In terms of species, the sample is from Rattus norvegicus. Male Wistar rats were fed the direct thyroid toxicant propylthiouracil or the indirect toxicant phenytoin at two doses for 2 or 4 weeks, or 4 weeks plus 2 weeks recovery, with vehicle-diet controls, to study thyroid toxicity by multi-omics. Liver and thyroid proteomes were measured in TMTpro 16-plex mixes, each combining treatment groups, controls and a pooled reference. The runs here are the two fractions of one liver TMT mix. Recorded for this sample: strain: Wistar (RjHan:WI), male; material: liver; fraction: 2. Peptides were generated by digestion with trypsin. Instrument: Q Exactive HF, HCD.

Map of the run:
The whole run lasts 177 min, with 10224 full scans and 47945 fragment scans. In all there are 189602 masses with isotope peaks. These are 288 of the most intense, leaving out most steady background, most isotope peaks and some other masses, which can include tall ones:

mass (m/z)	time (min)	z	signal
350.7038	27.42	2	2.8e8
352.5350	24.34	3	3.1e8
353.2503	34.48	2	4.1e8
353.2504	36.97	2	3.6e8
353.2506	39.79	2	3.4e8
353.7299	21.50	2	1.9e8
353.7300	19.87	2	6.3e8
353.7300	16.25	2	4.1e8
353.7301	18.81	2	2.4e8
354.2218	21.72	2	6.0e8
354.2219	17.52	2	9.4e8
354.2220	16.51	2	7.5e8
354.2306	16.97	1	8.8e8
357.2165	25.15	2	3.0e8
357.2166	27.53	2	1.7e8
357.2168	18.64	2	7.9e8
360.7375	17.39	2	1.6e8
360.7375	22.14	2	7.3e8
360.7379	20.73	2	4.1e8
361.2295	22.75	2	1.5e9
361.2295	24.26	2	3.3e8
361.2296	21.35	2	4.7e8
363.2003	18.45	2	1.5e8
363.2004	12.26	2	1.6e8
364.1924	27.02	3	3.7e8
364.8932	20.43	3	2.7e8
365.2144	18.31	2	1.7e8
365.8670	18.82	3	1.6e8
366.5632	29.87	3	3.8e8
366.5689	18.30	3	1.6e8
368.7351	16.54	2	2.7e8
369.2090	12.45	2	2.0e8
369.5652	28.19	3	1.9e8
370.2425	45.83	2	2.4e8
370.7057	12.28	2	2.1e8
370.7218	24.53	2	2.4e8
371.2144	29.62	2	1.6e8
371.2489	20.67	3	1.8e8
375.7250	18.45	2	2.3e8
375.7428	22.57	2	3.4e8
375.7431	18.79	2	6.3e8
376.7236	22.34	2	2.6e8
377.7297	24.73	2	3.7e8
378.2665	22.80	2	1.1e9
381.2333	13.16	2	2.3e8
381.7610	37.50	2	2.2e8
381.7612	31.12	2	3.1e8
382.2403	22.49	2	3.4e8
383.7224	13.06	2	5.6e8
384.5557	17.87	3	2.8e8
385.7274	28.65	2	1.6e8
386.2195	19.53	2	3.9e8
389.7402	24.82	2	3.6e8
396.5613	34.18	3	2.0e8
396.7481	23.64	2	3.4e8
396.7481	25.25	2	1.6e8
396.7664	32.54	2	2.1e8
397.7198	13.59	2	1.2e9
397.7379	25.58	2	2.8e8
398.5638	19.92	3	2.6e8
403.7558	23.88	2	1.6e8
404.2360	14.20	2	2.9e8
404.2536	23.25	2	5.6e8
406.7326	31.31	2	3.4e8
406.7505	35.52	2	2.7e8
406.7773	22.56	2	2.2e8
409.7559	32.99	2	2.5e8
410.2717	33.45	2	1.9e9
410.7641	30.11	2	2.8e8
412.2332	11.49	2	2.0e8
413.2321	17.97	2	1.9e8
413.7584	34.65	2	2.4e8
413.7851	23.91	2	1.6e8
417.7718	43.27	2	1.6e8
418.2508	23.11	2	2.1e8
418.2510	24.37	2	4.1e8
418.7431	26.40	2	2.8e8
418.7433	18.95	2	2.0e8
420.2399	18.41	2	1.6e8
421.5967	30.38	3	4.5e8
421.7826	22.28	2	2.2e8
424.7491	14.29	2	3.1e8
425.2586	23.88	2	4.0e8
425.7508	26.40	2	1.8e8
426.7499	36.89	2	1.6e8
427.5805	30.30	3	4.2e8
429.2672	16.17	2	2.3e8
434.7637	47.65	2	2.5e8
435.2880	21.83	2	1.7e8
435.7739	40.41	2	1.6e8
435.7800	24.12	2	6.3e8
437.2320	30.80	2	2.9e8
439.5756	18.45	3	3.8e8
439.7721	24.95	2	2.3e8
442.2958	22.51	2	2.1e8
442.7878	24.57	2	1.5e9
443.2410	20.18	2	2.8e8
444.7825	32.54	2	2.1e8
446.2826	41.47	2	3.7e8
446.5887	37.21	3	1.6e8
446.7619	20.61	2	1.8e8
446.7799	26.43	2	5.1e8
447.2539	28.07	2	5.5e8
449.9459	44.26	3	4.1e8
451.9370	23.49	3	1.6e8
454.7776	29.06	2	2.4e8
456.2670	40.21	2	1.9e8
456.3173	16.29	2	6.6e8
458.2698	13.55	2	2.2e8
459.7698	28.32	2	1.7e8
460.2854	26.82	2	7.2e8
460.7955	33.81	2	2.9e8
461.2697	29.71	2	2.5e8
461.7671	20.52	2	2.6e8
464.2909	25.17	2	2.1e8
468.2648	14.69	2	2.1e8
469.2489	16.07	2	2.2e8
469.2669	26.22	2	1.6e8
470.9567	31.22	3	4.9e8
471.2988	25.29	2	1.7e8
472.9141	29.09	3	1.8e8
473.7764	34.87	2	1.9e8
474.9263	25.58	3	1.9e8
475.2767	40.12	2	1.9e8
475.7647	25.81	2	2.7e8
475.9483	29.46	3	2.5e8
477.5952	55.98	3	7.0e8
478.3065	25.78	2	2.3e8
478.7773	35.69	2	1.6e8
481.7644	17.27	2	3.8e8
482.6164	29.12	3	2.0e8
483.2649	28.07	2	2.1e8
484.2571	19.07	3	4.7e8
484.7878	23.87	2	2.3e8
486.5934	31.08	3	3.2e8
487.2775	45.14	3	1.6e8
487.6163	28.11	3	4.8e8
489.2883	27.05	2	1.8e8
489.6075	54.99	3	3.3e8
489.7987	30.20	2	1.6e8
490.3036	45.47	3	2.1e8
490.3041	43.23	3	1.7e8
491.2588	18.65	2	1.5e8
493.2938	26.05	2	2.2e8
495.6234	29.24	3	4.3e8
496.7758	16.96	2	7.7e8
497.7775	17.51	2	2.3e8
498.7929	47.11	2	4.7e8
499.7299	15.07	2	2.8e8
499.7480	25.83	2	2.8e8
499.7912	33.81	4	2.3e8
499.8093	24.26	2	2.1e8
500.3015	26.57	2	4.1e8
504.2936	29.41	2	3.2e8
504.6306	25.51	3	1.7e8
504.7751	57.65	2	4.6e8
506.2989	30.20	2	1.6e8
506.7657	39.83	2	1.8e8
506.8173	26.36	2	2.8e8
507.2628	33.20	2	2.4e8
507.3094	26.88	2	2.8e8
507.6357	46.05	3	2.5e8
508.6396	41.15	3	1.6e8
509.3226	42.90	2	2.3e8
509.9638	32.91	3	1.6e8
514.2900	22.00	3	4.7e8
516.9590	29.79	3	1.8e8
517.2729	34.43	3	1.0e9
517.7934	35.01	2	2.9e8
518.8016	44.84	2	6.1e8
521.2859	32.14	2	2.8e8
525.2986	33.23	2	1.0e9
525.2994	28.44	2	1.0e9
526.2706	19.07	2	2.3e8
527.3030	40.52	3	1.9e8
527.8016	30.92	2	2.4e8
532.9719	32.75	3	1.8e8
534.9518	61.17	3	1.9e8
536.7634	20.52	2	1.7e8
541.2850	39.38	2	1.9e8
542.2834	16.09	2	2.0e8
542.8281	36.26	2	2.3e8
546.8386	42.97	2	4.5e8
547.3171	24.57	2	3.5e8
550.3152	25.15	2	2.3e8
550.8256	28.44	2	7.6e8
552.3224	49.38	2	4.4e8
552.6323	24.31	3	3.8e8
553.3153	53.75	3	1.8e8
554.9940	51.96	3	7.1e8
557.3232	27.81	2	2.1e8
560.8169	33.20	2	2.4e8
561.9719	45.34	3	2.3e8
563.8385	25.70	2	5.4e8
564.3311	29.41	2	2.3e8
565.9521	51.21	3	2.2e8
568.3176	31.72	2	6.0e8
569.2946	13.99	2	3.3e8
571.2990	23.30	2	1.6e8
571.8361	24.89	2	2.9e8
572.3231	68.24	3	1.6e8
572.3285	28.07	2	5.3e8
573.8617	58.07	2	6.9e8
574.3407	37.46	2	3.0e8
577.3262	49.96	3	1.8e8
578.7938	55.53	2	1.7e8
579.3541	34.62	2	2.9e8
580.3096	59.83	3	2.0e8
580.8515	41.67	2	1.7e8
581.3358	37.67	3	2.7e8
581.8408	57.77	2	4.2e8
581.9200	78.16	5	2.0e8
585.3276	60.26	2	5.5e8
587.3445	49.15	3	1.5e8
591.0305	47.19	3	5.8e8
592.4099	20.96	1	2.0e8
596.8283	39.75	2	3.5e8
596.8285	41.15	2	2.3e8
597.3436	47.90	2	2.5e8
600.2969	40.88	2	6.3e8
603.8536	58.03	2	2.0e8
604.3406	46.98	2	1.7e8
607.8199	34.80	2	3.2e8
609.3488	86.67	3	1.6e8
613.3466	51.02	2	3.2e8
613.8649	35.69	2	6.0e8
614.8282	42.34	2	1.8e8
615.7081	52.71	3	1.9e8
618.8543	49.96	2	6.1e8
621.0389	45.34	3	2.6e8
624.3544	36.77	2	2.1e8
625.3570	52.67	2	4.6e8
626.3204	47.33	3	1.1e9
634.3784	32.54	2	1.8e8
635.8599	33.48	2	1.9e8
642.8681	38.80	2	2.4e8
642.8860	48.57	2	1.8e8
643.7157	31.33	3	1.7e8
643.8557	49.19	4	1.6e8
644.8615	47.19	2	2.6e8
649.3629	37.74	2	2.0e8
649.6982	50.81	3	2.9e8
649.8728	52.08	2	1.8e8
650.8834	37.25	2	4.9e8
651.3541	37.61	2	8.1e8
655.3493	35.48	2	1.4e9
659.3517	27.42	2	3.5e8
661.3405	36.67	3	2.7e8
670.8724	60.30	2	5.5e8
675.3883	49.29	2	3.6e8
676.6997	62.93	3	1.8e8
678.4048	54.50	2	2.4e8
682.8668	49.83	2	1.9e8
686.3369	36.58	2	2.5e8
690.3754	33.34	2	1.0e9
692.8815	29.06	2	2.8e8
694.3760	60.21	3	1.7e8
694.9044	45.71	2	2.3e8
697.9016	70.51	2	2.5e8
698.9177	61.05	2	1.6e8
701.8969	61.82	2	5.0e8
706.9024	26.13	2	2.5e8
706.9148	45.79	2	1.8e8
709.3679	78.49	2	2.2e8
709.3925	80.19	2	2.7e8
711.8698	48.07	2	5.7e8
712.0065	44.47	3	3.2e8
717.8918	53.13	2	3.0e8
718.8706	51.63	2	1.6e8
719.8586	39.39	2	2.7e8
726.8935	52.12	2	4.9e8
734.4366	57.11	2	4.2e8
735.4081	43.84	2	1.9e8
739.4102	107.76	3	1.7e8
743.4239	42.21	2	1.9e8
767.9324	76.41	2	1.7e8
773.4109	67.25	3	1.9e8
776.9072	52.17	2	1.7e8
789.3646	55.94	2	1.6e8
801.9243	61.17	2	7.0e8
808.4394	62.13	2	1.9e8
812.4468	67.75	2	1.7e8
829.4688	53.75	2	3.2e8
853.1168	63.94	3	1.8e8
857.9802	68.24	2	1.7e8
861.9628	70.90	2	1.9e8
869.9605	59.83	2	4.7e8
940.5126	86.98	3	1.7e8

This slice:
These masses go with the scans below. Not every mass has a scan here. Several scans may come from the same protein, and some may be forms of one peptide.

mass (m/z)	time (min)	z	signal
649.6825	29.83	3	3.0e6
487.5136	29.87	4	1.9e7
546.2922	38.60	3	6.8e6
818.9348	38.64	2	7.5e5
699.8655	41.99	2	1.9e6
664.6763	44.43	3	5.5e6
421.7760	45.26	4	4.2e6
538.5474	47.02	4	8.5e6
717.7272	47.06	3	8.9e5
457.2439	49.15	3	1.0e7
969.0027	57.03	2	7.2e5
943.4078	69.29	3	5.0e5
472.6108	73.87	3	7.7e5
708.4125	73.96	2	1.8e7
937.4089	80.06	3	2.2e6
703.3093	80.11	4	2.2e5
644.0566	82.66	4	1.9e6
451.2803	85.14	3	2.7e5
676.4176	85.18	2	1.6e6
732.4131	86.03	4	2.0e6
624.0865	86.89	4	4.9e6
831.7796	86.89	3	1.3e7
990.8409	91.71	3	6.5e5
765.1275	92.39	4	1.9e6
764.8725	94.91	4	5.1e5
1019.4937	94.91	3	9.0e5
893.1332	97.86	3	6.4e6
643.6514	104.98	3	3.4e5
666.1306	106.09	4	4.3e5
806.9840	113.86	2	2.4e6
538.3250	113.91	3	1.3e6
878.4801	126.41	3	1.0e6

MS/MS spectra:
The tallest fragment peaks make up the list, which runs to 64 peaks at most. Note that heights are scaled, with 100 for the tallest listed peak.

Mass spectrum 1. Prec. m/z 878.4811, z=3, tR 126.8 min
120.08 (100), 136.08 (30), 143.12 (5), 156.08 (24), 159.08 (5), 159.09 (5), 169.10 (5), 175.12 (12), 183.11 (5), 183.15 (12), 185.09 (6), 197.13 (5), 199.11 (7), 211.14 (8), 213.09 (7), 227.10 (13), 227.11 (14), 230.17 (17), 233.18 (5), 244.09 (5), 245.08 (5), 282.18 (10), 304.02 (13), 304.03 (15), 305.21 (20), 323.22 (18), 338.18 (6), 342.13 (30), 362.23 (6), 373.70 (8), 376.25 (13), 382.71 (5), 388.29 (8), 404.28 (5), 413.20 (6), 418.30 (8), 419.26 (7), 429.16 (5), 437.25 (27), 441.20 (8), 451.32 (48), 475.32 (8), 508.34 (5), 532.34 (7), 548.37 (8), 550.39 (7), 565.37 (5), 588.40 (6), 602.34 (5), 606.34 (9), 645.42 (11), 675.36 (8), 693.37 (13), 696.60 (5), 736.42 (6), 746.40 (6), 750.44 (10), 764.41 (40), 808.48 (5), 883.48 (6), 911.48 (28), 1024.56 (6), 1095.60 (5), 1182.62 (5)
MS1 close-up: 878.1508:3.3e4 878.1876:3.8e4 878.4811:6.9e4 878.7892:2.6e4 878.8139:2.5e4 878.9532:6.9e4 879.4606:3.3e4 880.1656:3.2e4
Best match: no reliable match

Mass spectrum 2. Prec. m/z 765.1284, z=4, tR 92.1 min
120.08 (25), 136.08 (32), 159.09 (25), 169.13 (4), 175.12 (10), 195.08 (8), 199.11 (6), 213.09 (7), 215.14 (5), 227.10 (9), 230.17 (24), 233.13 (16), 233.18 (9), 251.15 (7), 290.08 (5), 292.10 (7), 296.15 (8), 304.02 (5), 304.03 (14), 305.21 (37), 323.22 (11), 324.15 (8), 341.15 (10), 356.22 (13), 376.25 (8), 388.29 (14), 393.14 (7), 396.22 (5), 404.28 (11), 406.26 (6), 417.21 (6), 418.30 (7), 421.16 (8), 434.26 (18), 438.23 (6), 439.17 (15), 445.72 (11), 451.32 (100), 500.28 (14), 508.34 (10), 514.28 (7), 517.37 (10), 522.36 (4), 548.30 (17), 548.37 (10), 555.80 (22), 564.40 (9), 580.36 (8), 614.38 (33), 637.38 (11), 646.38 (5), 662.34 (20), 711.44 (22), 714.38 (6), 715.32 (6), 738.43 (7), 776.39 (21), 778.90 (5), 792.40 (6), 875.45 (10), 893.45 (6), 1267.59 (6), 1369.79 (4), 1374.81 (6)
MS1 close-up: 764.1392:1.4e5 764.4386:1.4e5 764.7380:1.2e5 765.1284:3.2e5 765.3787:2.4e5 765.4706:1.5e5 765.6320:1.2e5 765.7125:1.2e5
Best match: [+304.2071]-ENNNVNYDWIHWDPENPYK[+304.2071] as its M+2 isotope (prob. 0.99)
Fragment matches: Imm-Y (136.08), Imm-W (159.09), intact tag (305.21), internal PEN (341.15), y3²⁺ (356.22), internal NYD (393.14), a1 (406.26), b1 (434.26), internal HWD (439.17), y1 (451.32), b2 (548.30), y2 (614.38), b3 (662.34), y3 (711.44), b4 (776.39), b5 (875.45), b8 (1267.59)

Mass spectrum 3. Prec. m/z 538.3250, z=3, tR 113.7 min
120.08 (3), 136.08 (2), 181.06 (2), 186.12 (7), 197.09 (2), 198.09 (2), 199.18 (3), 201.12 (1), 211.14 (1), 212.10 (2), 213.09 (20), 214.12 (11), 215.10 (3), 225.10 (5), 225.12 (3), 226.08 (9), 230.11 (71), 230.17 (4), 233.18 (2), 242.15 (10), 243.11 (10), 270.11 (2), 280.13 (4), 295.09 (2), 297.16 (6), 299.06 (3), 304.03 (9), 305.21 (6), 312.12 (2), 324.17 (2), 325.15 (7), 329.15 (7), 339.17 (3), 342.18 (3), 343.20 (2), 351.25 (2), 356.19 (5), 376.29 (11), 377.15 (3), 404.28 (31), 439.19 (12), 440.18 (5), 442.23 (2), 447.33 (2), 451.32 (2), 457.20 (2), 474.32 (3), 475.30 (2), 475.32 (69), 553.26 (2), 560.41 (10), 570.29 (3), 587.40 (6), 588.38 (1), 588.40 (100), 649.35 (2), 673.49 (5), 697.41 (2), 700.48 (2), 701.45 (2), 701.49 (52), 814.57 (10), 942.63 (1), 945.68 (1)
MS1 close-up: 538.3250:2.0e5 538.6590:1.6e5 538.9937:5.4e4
Best match: [+304.2071]-VALILQNVDLPN (prob. 0.99)
Fragment matches: internal NV-CO (186.12), internal LP (211.14), y2-H2O (212.10), y2-NH3 (213.09), internal NV (214.12), internal VD (215.10), y2 (230.11), internal LQ (242.15), internal QN (243.11), intact tag (305.21), internal NVD (329.15), internal QNV (342.18), y3 (343.20), internal LQN (356.19), a1 (376.29), b1 (404.28), internal NVDL (442.23), a2 (447.33), internal QNVD (457.20), b2 (475.32), a3 (560.41), b3 (588.40), a4 (673.49), b4 (701.49), b5 (814.57), b6 (942.63)

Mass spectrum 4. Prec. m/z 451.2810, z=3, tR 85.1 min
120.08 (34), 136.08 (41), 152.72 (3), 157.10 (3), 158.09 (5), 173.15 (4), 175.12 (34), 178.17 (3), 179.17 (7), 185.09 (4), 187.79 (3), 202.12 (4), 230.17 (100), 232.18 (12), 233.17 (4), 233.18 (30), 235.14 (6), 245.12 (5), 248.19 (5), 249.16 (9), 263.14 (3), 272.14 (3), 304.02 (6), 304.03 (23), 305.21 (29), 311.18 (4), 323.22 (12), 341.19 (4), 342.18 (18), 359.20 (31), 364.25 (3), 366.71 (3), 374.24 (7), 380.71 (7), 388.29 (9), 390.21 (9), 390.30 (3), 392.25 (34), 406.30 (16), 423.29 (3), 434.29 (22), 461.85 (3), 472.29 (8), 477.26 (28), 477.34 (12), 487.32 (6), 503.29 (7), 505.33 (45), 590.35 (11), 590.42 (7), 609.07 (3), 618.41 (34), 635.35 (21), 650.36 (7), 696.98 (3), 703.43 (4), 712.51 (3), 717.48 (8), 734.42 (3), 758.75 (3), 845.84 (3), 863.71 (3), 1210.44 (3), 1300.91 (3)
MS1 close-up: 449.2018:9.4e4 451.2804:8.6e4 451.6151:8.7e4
Best match: [+304.2071]-SLLVYIPSR (prob. 0.99)
Fragment matches: Imm-Y (136.08), internal PS-CO (157.10), y1-NH3 (158.09), y1 (175.12), internal PS (185.09), internal VY-CO (235.14), y2-NH3 (245.12), internal VY (263.14), intact tag (305.21), y3-H2O (341.19), y3-NH3 (342.18), y3 (359.20), a1 (364.25), b1 (392.25), y4 (472.29), a2 (477.34), b2-H2O (487.32), b2 (505.33), a3 (590.42), b3 (618.41), y5 (635.35), b4 (717.48), y6 (734.42)

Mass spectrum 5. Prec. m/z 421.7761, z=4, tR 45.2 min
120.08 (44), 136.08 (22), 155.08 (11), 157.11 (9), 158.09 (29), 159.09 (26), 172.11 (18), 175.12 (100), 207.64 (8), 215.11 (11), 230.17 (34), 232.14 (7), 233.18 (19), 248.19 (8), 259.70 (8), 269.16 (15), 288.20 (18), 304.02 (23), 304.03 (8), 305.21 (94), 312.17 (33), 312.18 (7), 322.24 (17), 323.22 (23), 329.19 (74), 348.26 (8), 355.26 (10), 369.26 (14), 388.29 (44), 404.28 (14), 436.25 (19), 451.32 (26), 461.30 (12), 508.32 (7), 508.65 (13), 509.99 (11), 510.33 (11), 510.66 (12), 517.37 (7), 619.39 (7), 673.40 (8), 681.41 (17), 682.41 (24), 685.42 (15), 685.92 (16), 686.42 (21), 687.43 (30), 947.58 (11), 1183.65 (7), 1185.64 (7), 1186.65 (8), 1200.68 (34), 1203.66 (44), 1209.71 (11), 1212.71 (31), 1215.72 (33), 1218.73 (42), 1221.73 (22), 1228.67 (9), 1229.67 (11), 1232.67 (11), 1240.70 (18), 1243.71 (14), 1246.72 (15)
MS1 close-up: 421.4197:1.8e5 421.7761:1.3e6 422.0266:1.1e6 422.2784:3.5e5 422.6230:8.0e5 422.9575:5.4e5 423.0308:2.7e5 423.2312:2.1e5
Best match: no peptide assigned

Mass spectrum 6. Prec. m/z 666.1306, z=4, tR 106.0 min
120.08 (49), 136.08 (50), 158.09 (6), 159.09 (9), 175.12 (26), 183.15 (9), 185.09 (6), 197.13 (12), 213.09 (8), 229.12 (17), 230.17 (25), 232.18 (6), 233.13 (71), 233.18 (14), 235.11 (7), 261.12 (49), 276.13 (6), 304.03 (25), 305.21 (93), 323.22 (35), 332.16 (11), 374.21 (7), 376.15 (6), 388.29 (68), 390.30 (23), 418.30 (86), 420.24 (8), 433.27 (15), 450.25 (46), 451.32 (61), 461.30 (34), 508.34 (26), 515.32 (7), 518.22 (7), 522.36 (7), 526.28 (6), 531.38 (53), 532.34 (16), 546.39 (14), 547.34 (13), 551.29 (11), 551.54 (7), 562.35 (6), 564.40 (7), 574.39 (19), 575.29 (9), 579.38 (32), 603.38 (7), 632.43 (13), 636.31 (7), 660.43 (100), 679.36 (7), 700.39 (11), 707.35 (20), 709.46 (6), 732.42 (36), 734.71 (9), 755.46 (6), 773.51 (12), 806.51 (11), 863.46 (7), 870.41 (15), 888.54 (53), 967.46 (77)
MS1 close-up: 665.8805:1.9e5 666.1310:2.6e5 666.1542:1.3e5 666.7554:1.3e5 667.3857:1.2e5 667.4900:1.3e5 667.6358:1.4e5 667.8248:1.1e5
Best match: [+304.2071]-LLEIDPYLK[+304.2071]PYAADFQR as its M+1 isotope (prob. 0.99)
Fragment matches: Imm-F (120.08), Imm-Y (136.08), y1-NH3 (158.09), y1 (175.12), internal DP-CO (185.09), internal DP (213.09), internal ID (229.12), internal PY-CO (233.13), internal YA (235.11), internal PY (261.12), internal FQ (276.13), intact tag (305.21), internal PYA (332.16), internal PYL (374.21), internal DPY (376.15), a1 (390.30), b1 (418.30), y3 (450.25), internal PYAAD (518.22), b2 (531.38), internal LK[+304.2071] (546.39), a3 (632.43), y5 (636.31), b3 (660.43), y9²⁺ (700.39), y6 (707.35), internal YLK[+304.2071] (709.46), b4 (773.51), internal PYLK[+304.2071] (806.51), y7 (870.41), b5 (888.54), y8 (967.46)

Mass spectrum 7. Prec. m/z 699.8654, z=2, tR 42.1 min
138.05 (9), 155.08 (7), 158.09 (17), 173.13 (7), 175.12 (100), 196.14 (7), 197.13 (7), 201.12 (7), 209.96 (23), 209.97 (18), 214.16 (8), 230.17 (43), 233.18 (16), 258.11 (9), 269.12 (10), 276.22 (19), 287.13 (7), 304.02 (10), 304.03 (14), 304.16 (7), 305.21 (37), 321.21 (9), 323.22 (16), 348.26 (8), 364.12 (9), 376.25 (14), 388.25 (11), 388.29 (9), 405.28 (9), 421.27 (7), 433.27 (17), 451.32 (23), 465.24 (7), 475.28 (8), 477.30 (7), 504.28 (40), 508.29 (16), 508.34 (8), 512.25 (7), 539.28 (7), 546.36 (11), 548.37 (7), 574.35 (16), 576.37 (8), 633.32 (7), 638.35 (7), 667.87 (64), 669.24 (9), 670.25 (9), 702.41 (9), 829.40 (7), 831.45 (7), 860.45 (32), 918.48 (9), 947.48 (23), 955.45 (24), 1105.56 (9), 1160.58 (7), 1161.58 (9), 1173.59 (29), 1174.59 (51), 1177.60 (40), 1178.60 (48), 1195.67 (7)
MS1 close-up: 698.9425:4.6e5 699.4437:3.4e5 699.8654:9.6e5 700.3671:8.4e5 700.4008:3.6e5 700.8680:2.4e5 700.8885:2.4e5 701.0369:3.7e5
Best match: unknown

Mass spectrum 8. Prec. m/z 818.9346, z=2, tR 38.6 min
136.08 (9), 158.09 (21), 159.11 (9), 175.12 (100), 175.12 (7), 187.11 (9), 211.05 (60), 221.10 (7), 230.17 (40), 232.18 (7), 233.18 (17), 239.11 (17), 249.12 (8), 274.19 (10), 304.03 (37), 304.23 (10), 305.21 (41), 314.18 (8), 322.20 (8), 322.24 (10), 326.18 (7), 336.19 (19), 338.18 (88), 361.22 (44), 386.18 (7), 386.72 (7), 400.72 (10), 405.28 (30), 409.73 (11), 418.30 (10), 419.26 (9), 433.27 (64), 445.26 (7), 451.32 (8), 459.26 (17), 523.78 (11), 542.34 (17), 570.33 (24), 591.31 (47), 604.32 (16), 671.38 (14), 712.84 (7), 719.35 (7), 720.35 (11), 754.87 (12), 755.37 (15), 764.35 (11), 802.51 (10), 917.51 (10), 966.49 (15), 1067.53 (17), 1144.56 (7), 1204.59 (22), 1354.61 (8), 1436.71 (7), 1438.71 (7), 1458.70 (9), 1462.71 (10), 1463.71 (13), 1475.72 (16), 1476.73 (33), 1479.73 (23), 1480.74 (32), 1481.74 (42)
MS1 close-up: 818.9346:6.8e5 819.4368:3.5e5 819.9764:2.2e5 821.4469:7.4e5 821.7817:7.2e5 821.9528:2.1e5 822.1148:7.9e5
Best match: [+304.2071]-QHTFVETESVR (prob. 0.99)
Fragment matches: y1-NH3 (158.09), y1 (175.12), y2 (274.19), intact tag (305.21), y3 (361.22), internal HTF (386.18), a1 (405.28), b1 (433.27), b5²⁺ (459.26), b6²⁺ (523.78), a2 (542.34), b2 (570.33), y5 (591.31), b3 (671.38), y6 (720.35), b5 (917.51), y8 (966.49), y9 (1067.53), y10 (1204.59)

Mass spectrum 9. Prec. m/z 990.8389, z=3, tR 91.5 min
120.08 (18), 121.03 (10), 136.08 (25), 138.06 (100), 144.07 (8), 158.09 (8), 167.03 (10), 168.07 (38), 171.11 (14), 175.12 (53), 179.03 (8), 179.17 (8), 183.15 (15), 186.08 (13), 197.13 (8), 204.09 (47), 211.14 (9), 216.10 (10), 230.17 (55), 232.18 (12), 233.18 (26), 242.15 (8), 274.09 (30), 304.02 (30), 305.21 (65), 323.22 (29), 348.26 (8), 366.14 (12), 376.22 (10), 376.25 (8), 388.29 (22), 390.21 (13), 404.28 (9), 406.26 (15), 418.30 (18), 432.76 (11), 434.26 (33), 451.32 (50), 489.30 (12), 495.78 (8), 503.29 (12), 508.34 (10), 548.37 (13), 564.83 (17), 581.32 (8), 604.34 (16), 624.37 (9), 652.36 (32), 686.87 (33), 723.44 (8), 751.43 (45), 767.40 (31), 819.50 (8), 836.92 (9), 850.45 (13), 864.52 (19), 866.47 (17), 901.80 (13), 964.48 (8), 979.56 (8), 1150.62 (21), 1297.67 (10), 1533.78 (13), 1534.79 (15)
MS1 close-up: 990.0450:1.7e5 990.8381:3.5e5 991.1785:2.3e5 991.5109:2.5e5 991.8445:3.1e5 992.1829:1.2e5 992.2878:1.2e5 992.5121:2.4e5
Best match: [+304.2071]-EFK[+304.2071]DEDWNM[+15.9949]GNIVYTLTNR as its M+1 isotope (prob. 0.99)
Fragment matches: Imm-F (120.08), Imm-Y (136.08), y1-NH3 (158.09), y1 (175.12), intact tag (305.21), y3 (390.21), a1 (406.26), b1 (434.26), y4 (503.29), b4²⁺ (564.83), b2 (581.32), y5 (604.34), b6²⁺ (686.87), y6 (767.40), b8²⁺ (836.92), y7 (866.47), y8 (979.56), y10 (1150.62), y11 (1297.67), y13-CH4SO (1533.78), y13-CH4SO+i (1534.79)

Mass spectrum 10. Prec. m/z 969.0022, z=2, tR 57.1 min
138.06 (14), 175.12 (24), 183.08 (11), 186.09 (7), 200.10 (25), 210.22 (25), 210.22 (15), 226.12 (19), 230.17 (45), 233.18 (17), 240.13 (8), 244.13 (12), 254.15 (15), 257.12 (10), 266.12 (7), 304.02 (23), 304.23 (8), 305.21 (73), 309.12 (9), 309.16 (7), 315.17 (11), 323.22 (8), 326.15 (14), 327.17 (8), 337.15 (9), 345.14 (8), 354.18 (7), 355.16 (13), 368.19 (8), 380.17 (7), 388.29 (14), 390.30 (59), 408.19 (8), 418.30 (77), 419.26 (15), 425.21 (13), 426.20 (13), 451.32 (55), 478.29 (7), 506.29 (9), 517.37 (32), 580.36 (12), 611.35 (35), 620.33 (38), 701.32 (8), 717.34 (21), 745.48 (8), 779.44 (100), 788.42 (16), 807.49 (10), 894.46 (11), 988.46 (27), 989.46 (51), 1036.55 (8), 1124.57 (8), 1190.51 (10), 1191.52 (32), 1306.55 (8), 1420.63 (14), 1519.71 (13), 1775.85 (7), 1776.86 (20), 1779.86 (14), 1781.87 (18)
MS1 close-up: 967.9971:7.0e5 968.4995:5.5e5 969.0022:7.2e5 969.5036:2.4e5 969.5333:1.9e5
Best match: [+304.2071]-IVLDSDAAEYGGHQR as its M+2 isotope (prob. 0.75)
Fragment matches: y1 (175.12), intact tag (305.21), internal SDAA (345.14), internal GGHQ (380.17), a1 (390.30), b1 (418.30), b2 (517.37), y6 (717.34), b4 (745.48), y9 (988.46), y9+i (989.46), y11 (1190.51), y11+i (1191.52)

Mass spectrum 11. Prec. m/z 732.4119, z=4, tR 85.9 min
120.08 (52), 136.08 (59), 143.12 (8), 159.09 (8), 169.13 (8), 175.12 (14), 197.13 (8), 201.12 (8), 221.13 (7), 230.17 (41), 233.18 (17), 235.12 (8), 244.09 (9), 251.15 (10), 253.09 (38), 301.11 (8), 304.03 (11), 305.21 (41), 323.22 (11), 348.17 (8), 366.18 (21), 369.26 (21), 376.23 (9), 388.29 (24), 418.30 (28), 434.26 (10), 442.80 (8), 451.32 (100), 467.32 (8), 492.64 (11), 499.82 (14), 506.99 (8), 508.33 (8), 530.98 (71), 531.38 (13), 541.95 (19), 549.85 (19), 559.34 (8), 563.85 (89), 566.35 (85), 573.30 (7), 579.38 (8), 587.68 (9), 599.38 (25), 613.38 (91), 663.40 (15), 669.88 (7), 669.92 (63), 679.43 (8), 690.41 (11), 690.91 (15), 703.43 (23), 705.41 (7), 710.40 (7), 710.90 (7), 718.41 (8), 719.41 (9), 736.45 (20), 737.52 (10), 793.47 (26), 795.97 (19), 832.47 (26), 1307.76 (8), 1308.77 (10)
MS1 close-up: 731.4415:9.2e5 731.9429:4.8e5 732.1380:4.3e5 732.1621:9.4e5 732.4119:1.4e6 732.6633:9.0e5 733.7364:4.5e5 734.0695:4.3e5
Best match: [+304.2071]-K[+304.2071]FNQVLHDIGENEGGIDK[+304.2071] as its M+1 isotope (prob. 0.98)
Fragment matches: Imm-F (120.08), internal EN (244.09), internal LH (251.15), internal HD (253.09), internal GEN (301.11), intact tag (305.21), internal LHD (366.18), b1²⁺ (369.26), b2²⁺ (442.80), y1 (451.32), b7³⁺ (492.64), b3²⁺ (499.82), b8³⁺ (530.98), b4²⁺ (563.85), y2 (566.35), b10³⁺ (587.68), b5²⁺ (613.38), b6²⁺ (669.92), y3 (679.43), y4 (736.45), b1 (737.52), y5 (793.47), b8²⁺ (795.97)

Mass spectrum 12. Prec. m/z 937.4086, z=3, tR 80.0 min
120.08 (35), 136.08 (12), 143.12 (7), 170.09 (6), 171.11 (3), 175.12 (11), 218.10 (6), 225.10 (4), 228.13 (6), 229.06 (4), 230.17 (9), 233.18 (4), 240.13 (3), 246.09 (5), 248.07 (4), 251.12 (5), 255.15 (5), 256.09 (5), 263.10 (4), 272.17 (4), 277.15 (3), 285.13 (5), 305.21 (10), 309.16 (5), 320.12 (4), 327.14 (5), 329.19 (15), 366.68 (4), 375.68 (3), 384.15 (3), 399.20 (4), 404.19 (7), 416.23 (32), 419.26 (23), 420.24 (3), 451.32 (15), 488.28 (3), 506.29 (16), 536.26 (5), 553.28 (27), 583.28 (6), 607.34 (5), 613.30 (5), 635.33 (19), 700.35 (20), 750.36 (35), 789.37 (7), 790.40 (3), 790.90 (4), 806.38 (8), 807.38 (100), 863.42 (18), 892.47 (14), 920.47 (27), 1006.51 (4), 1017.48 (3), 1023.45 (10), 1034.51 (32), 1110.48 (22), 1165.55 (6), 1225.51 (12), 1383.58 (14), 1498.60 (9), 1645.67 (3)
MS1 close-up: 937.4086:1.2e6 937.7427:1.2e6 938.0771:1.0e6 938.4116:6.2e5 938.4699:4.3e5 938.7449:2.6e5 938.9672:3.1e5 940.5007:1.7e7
Best match: [+304.2071]-NSEDGLNMFDGTDSC[+57.0215]YFHSGPR (prob. 0.99)
Fragment matches: Imm-F (120.08), Imm-Y (136.08), internal GL-CO (143.12), internal GL (171.11), y1 (175.12), internal NM-CO (218.10), internal HS (225.10), internal LN (228.13), internal NM (246.09), internal SC[+57.0215] (248.07), y2-NH3 (255.15), internal FD (263.10), y2 (272.17), y5²⁺ (277.15), internal FH (285.13), intact tag (305.21), internal FDG (320.12), y3 (329.19), y4-NH3 (399.20), y4 (416.23), b1 (419.26), b2-H2O (488.28), b2 (506.29), y5-NH3 (536.26), y5 (553.28), a3 (607.34), b3 (635.33), y6 (700.35), b4 (750.36), b5-H2O (789.37), b5 (807.38), y7 (863.42), a6 (892.47), b6 (920.47), a7 (1006.51), b7-NH3 (1017.48), y8 (1023.45), b7 (1034.51), y9 (1110.48), b8 (1165.55), y10 (1225.51), y12 (1383.58), y13 (1498.60), y14 (1645.67)

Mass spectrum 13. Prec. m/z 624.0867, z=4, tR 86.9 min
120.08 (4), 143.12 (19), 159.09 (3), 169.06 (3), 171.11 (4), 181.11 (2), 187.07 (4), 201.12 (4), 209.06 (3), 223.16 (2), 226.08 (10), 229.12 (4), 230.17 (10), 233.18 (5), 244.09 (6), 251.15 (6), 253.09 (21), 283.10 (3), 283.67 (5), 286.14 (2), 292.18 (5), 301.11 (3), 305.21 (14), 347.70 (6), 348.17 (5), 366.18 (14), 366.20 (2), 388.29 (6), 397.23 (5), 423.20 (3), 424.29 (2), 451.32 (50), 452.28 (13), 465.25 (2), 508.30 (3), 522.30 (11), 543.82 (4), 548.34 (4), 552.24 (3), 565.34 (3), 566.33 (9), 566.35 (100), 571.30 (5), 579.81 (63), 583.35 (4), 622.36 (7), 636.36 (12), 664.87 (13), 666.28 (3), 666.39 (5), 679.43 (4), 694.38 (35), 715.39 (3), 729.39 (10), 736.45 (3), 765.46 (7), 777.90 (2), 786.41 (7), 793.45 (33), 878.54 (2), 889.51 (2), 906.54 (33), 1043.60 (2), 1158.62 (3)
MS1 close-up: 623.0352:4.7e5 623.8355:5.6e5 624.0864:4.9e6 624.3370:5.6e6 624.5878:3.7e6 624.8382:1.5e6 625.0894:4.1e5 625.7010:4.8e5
Best match: [+304.2071]-FNQVLHDIGENEGGIDK[+304.2071] (prob. 0.99)
Fragment matches: Imm-F (120.08), internal IG-CO (143.12), internal GE-H2O (169.06), internal IG (171.11), internal GE (187.07), internal DI-CO (201.12), internal LH-CO (223.16), internal EN-H2O (226.08), internal DI (229.12), internal EN (244.09), internal LH (251.15), internal HD (253.09), internal GEN-H2O (283.10), internal DIG (286.14), internal GEN (301.11), intact tag (305.21), internal LHD (366.18), internal HDIG (423.20), a1 (424.29), y1 (451.32), b1 (452.28), internal VLHD (465.25), b6²⁺ (522.30), y2-H2O (548.34), b2 (566.33), y2 (566.35), b7-NH3²⁺ (571.30), b7²⁺ (579.81), b8²⁺ (636.36), b9²⁺ (664.87), a3 (666.39), y3 (679.43), b3 (694.38), b10²⁺ (729.39), y4 (736.45), a4 (765.46), b11-NH3²⁺ (777.90), b11²⁺ (786.41), b4 (793.45), a5 (878.54), b5-NH3 (889.51), b5 (906.54), b6 (1043.60), b7 (1158.62)

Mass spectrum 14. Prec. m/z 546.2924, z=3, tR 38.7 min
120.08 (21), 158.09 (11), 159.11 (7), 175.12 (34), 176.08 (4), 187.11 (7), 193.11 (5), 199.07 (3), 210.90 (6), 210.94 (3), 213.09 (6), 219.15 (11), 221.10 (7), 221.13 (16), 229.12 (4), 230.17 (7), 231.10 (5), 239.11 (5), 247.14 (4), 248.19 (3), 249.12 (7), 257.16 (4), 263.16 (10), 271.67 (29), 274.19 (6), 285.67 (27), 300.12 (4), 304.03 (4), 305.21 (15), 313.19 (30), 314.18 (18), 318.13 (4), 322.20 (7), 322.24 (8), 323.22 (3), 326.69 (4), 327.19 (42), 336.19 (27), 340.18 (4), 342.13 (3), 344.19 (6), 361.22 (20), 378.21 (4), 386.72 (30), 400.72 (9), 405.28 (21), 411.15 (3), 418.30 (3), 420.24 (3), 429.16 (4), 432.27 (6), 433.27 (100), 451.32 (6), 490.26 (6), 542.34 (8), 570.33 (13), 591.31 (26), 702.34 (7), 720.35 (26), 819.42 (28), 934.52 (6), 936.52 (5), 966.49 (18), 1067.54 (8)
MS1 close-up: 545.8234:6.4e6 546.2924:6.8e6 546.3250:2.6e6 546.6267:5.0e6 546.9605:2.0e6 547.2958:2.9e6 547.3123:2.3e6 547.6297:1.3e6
The same neutral mass as scan 8, at another charge and at about the same time. The peaks in common include that scan's b2, y1, y2, y3, y5, y6, y8 and y9.
Best match: [+304.2071]-QHTFVETESVR (prob. 0.99)
Fragment matches: Imm-F (120.08), y1-NH3 (158.09), internal SV-CO (159.11), y1 (175.12), internal SV (187.11), internal ET-H2O (213.09), internal FV-CO (219.15), internal HT-H2O (221.10), internal TF-CO (221.13), internal VE (229.12), internal ET (231.10), internal HT (239.11), internal FV (247.14), internal TF (249.12), y2-NH3 (257.16), y2 (274.19), b2²⁺ (285.67), internal TES-H2O (300.12), intact tag (305.21), internal TES (318.13), b3-H2O²⁺ (327.19), b3²⁺ (336.19), y3-NH3 (344.19), y3 (361.22), b4-H2O²⁺ (400.72), a1 (405.28), b1 (433.27), y4 (490.26), a2 (542.34), b2 (570.33), y5 (591.31), y6-H2O (702.34), y6 (720.35), y7 (819.42), y8 (966.49), y9 (1067.54)

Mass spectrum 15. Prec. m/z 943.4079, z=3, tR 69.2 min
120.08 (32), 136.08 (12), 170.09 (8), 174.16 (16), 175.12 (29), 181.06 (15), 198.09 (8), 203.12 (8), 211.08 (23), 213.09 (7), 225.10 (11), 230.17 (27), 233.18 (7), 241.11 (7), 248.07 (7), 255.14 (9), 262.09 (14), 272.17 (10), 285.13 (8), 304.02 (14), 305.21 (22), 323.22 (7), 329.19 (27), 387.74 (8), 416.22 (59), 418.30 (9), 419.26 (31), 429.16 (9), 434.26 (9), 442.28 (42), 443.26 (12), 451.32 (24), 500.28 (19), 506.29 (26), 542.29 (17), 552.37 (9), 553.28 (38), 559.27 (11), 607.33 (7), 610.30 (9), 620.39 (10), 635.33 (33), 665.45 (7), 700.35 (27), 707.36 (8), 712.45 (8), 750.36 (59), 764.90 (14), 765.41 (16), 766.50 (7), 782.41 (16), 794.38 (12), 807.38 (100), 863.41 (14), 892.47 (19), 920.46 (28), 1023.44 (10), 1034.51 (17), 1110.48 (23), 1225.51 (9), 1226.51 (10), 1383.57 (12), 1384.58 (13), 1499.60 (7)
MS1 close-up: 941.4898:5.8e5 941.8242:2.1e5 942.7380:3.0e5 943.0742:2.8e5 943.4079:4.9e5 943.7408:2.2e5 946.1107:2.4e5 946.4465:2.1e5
Best match: [+304.2071]-NSEDGLNM[+15.9949]FDGTDSC[+57.0215]YFHSGPR as its M+2 isotope (prob. 0.99)
Fragment matches: Imm-F (120.08), Imm-Y (136.08), y1 (175.12), internal HS (225.10), internal SC[+57.0215] (248.07), y2-NH3 (255.14), internal NM[+15.9949] (262.09), y2 (272.17), internal FH (285.13), intact tag (305.21), y3 (329.19), y4 (416.22), b1 (419.26), b2 (506.29), y5 (553.28), a3 (607.33), b3 (635.33), y6 (700.35), b4 (750.36), b5 (807.38), y7 (863.41), a6 (892.47), b6 (920.46), y8 (1023.44), b7 (1034.51), y9 (1110.48), y10 (1225.51), y10+i (1226.51), y12 (1383.57), y12+i (1384.58)

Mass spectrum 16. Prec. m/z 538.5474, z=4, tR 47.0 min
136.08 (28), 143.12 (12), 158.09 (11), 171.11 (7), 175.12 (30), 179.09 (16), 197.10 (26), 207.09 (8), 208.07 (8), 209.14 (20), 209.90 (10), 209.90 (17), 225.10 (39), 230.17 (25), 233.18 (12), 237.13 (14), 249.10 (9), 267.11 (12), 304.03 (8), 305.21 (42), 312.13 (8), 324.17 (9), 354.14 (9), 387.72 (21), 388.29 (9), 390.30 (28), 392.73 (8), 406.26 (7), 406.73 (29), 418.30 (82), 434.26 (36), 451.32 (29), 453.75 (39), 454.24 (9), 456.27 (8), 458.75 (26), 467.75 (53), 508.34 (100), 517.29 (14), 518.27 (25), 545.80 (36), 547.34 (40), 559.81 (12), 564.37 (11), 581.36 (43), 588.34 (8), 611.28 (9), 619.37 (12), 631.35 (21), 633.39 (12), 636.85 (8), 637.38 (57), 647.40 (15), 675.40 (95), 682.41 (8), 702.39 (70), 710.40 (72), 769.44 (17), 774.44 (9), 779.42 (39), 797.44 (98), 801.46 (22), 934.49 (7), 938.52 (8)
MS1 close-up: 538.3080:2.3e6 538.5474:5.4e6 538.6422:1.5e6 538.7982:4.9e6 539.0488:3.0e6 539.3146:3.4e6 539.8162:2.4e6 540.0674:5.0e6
Best match: [+304.2071]-IYESHVGISSHEGK[+304.2071] (prob. 0.99)
Fragment matches: Imm-Y (136.08), internal GI-CO (143.12), internal GI (171.11), internal SH-CO (197.10), internal SH-H2O (207.09), internal HV-CO (209.14), internal SH (225.10), internal HV (237.13), internal HE-H2O (249.10), internal HE (267.11), intact tag (305.21), internal SSH (312.13), internal SHV (324.17), internal ESH (354.14), y4²⁺ (387.72), a1 (390.30), b1 (418.30), y1 (451.32), b5-H2O²⁺ (458.75), b5²⁺ (467.75), y2 (508.34), b6²⁺ (517.29), b7²⁺ (545.80), y8²⁺ (559.81), b2 (581.36), y3-H2O (619.37), b9-H2O²⁺ (636.85), y3 (637.38), a3 (682.41), b3 (710.40), a4 (769.44), y4 (774.44), b4-H2O (779.42), b4 (797.44), b5 (934.49)

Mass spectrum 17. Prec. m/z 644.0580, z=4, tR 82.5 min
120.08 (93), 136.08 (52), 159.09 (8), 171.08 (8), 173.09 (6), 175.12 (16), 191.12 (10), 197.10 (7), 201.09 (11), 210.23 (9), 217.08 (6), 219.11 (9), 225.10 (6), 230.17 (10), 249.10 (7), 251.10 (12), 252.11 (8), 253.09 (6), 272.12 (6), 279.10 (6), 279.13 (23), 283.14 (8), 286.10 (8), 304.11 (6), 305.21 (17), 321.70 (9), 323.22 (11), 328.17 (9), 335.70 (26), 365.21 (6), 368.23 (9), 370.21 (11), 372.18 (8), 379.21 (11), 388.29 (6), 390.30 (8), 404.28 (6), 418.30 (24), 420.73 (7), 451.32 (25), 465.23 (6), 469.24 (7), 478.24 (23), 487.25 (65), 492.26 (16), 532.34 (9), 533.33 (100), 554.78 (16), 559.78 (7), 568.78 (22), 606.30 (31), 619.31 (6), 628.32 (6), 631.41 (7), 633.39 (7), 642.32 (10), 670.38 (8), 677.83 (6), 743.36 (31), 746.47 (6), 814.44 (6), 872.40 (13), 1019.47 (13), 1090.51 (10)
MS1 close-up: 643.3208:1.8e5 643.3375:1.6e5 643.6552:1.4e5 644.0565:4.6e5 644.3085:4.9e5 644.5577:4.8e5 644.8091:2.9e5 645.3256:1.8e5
Best match: [+304.2071]-LDHSTDYFAEAFEHNGRPY (prob. 0.99)
Fragment matches: Imm-F (120.08), Imm-Y (136.08), internal AE-CO (173.09), internal FA-CO (191.12), internal HS-CO (197.10), internal AE (201.09), internal TD (217.08), internal FA (219.11), internal HS (225.10), internal DY-CO (251.10), internal HN (252.11), internal DH (253.09), internal AEA (272.12), internal DY (279.10), y2 (279.13), internal STD-H2O (286.10), internal STD (304.11), intact tag (305.21), internal NGR (328.17), b3²⁺ (335.70), b4-H2O²⁺ (370.21), y6²⁺ (372.18), b4²⁺ (379.21), a1 (390.30), b1 (418.30), b5-H2O²⁺ (420.73), internal HNGR (465.23), b6-H2O²⁺ (478.24), b6²⁺ (487.25), y4 (492.26), b2 (533.33), b7-H2O²⁺ (559.78), b7²⁺ (568.78), y5 (606.30), b8²⁺ (642.32), b3 (670.38), b9²⁺ (677.83), y6 (743.36), y7 (872.40), y8 (1019.47), y9 (1090.51)

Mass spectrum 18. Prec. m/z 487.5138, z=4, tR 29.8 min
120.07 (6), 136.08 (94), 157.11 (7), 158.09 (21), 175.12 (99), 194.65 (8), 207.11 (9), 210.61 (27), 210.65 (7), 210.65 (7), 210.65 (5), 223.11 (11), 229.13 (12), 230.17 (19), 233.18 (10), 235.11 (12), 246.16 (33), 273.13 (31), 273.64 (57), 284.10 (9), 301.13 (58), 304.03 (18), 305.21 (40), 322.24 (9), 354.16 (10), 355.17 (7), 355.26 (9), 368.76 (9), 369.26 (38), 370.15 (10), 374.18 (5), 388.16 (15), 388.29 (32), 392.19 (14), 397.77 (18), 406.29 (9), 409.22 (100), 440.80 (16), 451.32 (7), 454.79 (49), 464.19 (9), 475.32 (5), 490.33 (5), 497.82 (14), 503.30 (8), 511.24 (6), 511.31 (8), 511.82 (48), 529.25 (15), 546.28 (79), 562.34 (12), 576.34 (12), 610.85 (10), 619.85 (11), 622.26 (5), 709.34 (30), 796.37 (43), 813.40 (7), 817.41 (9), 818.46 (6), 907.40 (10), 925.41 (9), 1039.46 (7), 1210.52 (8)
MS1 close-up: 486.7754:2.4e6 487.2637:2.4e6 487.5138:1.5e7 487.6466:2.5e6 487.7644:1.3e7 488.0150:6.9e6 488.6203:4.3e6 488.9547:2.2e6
Best match: [+304.2071]-K[+304.2071]GNNESYHYAR (prob. 0.99)
Fragment matches: Imm-Y (136.08), y1-H2O (157.11), y1-NH3 (158.09), y1 (175.12), internal YA-CO (207.11), y2-NH3 (229.13), internal YA (235.11), y2 (246.16), internal YH-CO (273.13), y4²⁺ (273.64), internal YH (301.13), intact tag (305.21), y5²⁺ (355.17), b1²⁺ (369.26), internal SYH-H2O (370.15), internal SYH (388.16), y3-NH3 (392.19), b2²⁺ (397.77), y3 (409.22), b3²⁺ (454.79), internal YHY (464.19), b4-NH3²⁺ (503.30), b4²⁺ (511.82), y4-NH3 (529.25), y4 (546.28), b5²⁺ (576.34), b6-H2O²⁺ (610.85), b6²⁺ (619.85), y5 (709.34), y6 (796.37), y7-H2O (907.40), y7 (925.41), y8 (1039.46), y10 (1210.52)

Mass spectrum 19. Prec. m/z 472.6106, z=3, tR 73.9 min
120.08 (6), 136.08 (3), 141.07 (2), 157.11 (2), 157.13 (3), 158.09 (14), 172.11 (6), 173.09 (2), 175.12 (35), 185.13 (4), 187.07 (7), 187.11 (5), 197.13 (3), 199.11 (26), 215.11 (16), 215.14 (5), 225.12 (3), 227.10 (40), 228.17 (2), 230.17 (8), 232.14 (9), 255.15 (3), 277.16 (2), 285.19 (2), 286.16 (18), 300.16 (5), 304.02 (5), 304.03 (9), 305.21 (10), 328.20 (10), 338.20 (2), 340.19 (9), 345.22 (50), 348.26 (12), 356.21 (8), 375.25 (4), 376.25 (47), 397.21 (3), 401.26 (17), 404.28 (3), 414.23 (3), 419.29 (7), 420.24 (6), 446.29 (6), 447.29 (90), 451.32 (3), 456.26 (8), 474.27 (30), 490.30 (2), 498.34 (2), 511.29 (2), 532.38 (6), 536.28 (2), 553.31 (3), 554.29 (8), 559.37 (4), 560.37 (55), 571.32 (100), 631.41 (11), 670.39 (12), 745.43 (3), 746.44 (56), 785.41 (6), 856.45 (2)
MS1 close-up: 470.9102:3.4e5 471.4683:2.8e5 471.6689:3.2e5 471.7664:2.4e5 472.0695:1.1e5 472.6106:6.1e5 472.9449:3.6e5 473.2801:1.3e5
Best match: [+304.2071]-AALADVPELGR (prob. 0.99)
Fragment matches: y1-H2O (157.11), internal AL-CO (157.13), y1-NH3 (158.09), y1 (175.12), internal AL (185.13), internal AD (187.07), internal VP (197.13), internal PE-CO (199.11), y2-NH3 (215.11), internal PE (227.10), y2 (232.14), y5-H2O²⁺ (277.16), y5²⁺ (286.16), internal LAD (300.16), intact tag (305.21), y3-NH3 (328.20), internal PEL (340.19), y3 (345.22), a1 (348.26), b1 (376.25), internal PELG (397.21), a2 (419.29), b2 (447.29), y4-H2O (456.26), y4 (474.27), a3 (532.38), y5-H2O (553.31), y5-NH3 (554.29), b3 (560.37), y5 (571.32), b4 (631.41), y6 (670.39), b5 (746.44), y7 (785.41), y8 (856.45)

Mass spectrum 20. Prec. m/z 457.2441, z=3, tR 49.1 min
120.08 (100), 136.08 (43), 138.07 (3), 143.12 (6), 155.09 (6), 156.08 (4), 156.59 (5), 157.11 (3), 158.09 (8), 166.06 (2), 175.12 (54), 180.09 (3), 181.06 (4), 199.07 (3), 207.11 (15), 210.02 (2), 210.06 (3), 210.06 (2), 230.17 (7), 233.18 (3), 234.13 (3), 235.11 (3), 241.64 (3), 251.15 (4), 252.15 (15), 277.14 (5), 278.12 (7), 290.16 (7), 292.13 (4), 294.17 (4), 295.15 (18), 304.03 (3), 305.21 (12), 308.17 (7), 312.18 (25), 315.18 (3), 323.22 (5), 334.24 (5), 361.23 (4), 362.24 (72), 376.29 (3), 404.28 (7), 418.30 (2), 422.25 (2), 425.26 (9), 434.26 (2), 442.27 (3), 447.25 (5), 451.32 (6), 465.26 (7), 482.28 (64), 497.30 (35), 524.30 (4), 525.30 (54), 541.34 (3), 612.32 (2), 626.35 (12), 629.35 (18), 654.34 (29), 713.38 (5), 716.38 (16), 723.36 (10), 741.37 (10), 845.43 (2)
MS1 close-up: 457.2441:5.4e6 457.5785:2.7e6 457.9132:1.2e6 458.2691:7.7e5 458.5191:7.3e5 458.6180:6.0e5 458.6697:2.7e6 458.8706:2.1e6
Best match: [+304.2071]-GYESFGIHR (prob. 0.99)
Fragment matches: Imm-F (120.08), Imm-Y (136.08), y2²⁺ (156.59), y1-H2O (157.11), y1-NH3 (158.09), y1 (175.12), internal SF-CO (207.11), internal SF (235.11), y4²⁺ (241.64), internal IH (251.15), internal SFG (292.13), y2-H2O (294.17), y2-NH3 (295.15), intact tag (305.21), internal GIH (308.17), y2 (312.18), y5²⁺ (315.18), a1 (334.24), b1 (362.24), y3 (425.26), y4-NH3 (465.26), y4 (482.28), a2 (497.30), b2 (525.30), y5-NH3 (612.32), a3 (626.35), y5 (629.35), b3 (654.34), a4 (713.38), y6 (716.38), b4-H2O (723.36), b4 (741.37), y7 (845.43)

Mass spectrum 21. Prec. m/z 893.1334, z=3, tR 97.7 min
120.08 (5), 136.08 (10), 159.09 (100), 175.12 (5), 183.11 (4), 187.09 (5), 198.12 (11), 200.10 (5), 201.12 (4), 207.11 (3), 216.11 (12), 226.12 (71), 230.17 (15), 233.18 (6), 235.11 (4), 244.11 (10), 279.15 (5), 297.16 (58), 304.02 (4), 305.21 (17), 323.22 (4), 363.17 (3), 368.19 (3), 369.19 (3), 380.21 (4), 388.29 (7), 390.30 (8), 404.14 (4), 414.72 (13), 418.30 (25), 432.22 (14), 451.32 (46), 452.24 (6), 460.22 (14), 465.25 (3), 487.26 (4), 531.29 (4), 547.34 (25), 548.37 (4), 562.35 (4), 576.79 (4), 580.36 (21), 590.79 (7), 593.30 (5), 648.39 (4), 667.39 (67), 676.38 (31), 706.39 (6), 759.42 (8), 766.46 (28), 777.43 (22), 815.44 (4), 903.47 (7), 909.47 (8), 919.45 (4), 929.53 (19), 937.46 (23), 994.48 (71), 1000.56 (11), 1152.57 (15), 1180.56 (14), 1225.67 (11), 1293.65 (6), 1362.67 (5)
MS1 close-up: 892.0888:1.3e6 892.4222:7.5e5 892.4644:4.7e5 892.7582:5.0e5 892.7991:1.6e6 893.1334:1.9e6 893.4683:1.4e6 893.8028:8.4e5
Best match: [+304.2071]-LEETC[+57.0215]GWLSAPQAYVSEK[+304.2071] as its M+1 isotope (prob. 0.99)
Fragment matches: Imm-Y (136.08), Imm-W (159.09), internal LS-H2O (183.11), internal PQ-CO (198.12), internal QA (200.10), internal LS (201.12), internal AY-CO (207.11), internal GW-CO (216.11), internal PQ (226.12), internal AY (235.11), internal GW (244.11), internal APQ (297.16), intact tag (305.21), internal QAY (363.17), internal APQA (368.19), a1 (390.30), internal C[+57.0215]GW (404.14), b1 (418.30), y1 (451.32), internal PQAY (460.22), b2 (547.34), y2-H2O (562.35), y2 (580.36), a3 (648.39), y3 (667.39), b3 (676.38), b4-H2O (759.42), y4 (766.46), b4 (777.43), a5 (909.47), b5-H2O (919.45), y5 (929.53), b5 (937.46), b6 (994.48), y6 (1000.56), a7 (1152.57), b7 (1180.56), y8 (1225.67), b8 (1293.65), b9-H2O (1362.67)

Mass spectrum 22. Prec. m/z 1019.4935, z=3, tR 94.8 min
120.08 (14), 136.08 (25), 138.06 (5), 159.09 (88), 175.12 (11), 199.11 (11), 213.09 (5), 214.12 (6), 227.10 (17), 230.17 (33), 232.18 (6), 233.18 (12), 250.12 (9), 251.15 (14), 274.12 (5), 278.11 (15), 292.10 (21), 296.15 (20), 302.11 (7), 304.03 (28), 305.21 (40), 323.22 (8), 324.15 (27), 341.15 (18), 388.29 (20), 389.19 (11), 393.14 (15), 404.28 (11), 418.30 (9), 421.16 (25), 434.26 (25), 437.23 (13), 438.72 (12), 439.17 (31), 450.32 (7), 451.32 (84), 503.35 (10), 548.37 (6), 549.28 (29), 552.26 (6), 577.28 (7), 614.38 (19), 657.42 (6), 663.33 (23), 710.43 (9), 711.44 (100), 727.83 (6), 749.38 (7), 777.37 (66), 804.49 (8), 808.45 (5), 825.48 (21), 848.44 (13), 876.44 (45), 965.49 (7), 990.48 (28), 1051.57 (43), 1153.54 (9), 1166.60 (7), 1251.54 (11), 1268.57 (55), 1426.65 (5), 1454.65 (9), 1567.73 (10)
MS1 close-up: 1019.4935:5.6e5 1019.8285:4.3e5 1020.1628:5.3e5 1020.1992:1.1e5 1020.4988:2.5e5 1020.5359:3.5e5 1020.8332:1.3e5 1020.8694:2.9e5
Best match: [+304.2071]-EN[+0.9840]NNVNYDWIHWDPENPYK[+304.2071] (prob. 0.98)
Fragment matches: Imm-Y (136.08), Imm-W (159.09), internal PE-CO (199.11), internal DP (213.09), internal NV (214.12), internal PE (227.10), internal NY-CO (250.12), internal IH (251.15), internal DW-CO (274.12), internal NY (278.11), internal HW-CO (296.15), internal DW (302.11), intact tag (305.21), internal HW (324.15), internal PEN (341.15), internal NYD (393.14), b1 (434.26), internal WIH (437.23), internal HWD (439.17), y1 (451.32), b2 (549.28), internal DWIH (552.26), y2 (614.38), b3 (663.33), y3 (711.44), a4 (749.38), b4 (777.37), y4-NH3 (808.45), y4 (825.48), a5 (848.44), b5 (876.44), b6 (990.48), y6 (1051.57), b7 (1153.54), y7 (1166.60), b8-NH3 (1251.54), b8 (1268.57), a9 (1426.65), b9 (1454.65), b10 (1567.73)

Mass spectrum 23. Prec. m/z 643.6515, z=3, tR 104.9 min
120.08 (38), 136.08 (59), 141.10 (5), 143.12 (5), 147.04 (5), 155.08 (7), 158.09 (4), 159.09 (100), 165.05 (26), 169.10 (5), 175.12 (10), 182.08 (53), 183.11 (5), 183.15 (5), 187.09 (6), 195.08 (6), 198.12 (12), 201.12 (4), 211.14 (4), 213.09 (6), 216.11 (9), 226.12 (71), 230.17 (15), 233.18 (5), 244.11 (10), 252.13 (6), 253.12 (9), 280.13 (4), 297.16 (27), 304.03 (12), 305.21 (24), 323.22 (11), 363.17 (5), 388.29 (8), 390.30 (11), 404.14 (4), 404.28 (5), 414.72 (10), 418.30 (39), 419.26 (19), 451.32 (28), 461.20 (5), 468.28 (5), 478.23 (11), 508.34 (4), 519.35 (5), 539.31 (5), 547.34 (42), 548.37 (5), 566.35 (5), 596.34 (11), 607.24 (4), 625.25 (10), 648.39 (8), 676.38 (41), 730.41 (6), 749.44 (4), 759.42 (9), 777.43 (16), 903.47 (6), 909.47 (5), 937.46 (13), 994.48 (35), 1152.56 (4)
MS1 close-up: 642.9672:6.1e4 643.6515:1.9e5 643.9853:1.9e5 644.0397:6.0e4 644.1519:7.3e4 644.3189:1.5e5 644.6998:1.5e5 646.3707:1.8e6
Best match: [+304.2071]-LEETC[+57.0215]GWLSAPQAY (prob. 0.99)
Fragment matches: Imm-Y (136.08), internal AP-CO (141.10), Imm-W (159.09), internal AP (169.10), y1 (182.08), internal LS-H2O (183.11), internal PQ-CO (198.12), internal LS (201.12), internal GW-CO (216.11), internal PQ (226.12), internal GW (244.11), y2 (253.12), internal APQ (297.16), intact tag (305.21), y3-H2O (363.17), a1 (390.30), internal C[+57.0215]GW (404.14), b1 (418.30), y4-NH3 (461.20), y4 (478.23), a2 (519.35), b2 (547.34), a3 (648.39), b3 (676.38), a4 (749.44), b4-H2O (759.42), b4 (777.43), a5 (909.47), b5 (937.46), b6 (994.48)

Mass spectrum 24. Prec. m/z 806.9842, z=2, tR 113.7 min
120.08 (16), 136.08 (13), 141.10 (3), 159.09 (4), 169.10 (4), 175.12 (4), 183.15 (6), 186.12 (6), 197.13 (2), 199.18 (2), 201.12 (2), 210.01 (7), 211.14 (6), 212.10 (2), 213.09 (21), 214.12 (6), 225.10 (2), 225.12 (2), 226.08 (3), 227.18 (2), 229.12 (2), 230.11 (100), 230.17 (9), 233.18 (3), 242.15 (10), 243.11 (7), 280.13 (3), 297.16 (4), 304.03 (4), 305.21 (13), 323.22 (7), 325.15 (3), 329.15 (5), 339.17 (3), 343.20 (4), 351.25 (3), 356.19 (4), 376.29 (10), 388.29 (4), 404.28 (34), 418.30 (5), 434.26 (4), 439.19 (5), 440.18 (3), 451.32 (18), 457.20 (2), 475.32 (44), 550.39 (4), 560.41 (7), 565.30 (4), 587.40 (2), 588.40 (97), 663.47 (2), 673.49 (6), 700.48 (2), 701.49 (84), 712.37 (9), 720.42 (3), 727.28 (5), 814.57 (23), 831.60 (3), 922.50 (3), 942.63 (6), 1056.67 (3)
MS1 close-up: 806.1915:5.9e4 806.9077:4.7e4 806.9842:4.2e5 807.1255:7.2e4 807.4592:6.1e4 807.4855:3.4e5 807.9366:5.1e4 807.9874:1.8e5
Same neutral mass as scan 3, at another charge and at about the same time. Shared peaks include scan 3's b1, b2, b3, b4, b5, b6, y2 and y3.
Best match: [+304.2071]-VALILQNVDLPN (prob. 0.99)
Fragment matches: internal LP-CO (183.15), internal NV-CO (186.12), internal LI-CO (199.18), internal DL-CO (201.12), internal LP (211.14), y2-H2O (212.10), y2-NH3 (213.09), internal NV (214.12), internal LI (227.18), internal DL (229.12), y2 (230.11), internal LQ (242.15), internal QN (243.11), intact tag (305.21), internal NVD (329.15), y3 (343.20), internal LQN (356.19), a1 (376.29), b1 (404.28), internal QNVD (457.20), b2 (475.32), a3 (560.41), b3 (588.40), a4 (673.49), b4 (701.49), b5 (814.57), b6 (942.63), b7 (1056.67)

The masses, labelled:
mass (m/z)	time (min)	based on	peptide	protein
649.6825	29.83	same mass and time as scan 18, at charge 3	[+304.2071]-K[+304.2071]GNNESYHYAR	Gbe1
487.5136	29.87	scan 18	[+304.2071]-K[+304.2071]GNNESYHYAR	Gbe1
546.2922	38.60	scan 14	[+304.2071]-QHTFVETESVR	Arcn1
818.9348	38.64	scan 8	[+304.2071]-QHTFVETESVR	Arcn1
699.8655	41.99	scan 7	unknown	-
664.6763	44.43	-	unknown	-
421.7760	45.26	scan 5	unknown	-
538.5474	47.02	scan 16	[+304.2071]-IYESHVGISSHEGK[+304.2071]	Gbe1
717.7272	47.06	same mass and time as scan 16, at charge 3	[+304.2071]-IYESHVGISSHEGK[+304.2071]	Gbe1
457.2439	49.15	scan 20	[+304.2071]-GYESFGIHR	Gbe1
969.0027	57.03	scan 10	[+304.2071]-IVLDSDAAEYGGHQR as its M+2 isotope (uncertain)	Gbe1, if the peptide is right
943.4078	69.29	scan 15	[+304.2071]-NSEDGLNM[+15.9949]FDGTDSC[+57.0215]YFHSGPR as its M+2 isotope	Gbe1
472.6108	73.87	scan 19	[+304.2071]-AALADVPELGR	Gbe1
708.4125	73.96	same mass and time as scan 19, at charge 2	[+304.2071]-AALADVPELGR	Gbe1
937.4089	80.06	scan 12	[+304.2071]-NSEDGLNMFDGTDSC[+57.0215]YFHSGPR	Gbe1
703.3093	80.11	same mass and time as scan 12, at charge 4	[+304.2071]-NSEDGLNMFDGTDSC[+57.0215]YFHSGPR	Gbe1
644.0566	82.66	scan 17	[+304.2071]-LDHSTDYFAEAFEHNGRPY	Gbe1
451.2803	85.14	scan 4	[+304.2071]-SLLVYIPSR	Gbe1
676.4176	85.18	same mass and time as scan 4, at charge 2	[+304.2071]-SLLVYIPSR	Gbe1
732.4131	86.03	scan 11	[+304.2071]-K[+304.2071]FNQVLHDIGENEGGIDK[+304.2071] as its M+1 isotope	Gbe1
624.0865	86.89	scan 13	[+304.2071]-FNQVLHDIGENEGGIDK[+304.2071]	Gbe1
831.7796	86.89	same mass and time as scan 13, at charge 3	[+304.2071]-FNQVLHDIGENEGGIDK[+304.2071]	Gbe1
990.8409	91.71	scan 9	[+304.2071]-EFK[+304.2071]DEDWNM[+15.9949]GNIVYTLTNR as its M+1 isotope	Gbe1
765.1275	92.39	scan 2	[+304.2071]-ENNNVNYDWIHWDPENPYK[+304.2071] as its M+2 isotope	Gbe1
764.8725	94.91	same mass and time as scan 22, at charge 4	[+304.2071]-EN[+0.9840]NNVNYDWIHWDPENPYK[+304.2071]	Gbe1
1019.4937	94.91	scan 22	[+304.2071]-EN[+0.9840]NNVNYDWIHWDPENPYK[+304.2071]	Gbe1
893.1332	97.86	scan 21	[+304.2071]-LEETC[+57.0215]GWLSAPQAYVSEK[+304.2071] as its M+1 isotope	Gbe1
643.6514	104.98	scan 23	[+304.2071]-LEETC[+57.0215]GWLSAPQAY	Gbe1
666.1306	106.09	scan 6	[+304.2071]-LLEIDPYLK[+304.2071]PYAADFQR as its M+1 isotope	Gbe1
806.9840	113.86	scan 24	[+304.2071]-VALILQNVDLPN	Gbe1
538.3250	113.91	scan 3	[+304.2071]-VALILQNVDLPN	Gbe1
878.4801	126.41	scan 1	unknown	-

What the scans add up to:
- Scans 2, 3, 4, 6, 9, 11, 12, 13, 15, 16, 17, 18, 19, 20, 21, 22, 23 and 24: 15 peptides of 1,4-alpha-glucan branching enzyme (Gbe1, A0A0G2JTB2). These scans cover residues 20-47, 51-68, 72-80, 167-185, 199-212, 295-316, 449-467, 579-589, 615-632 and 688-727 of its 727 residues. Scan 10 may belong here too.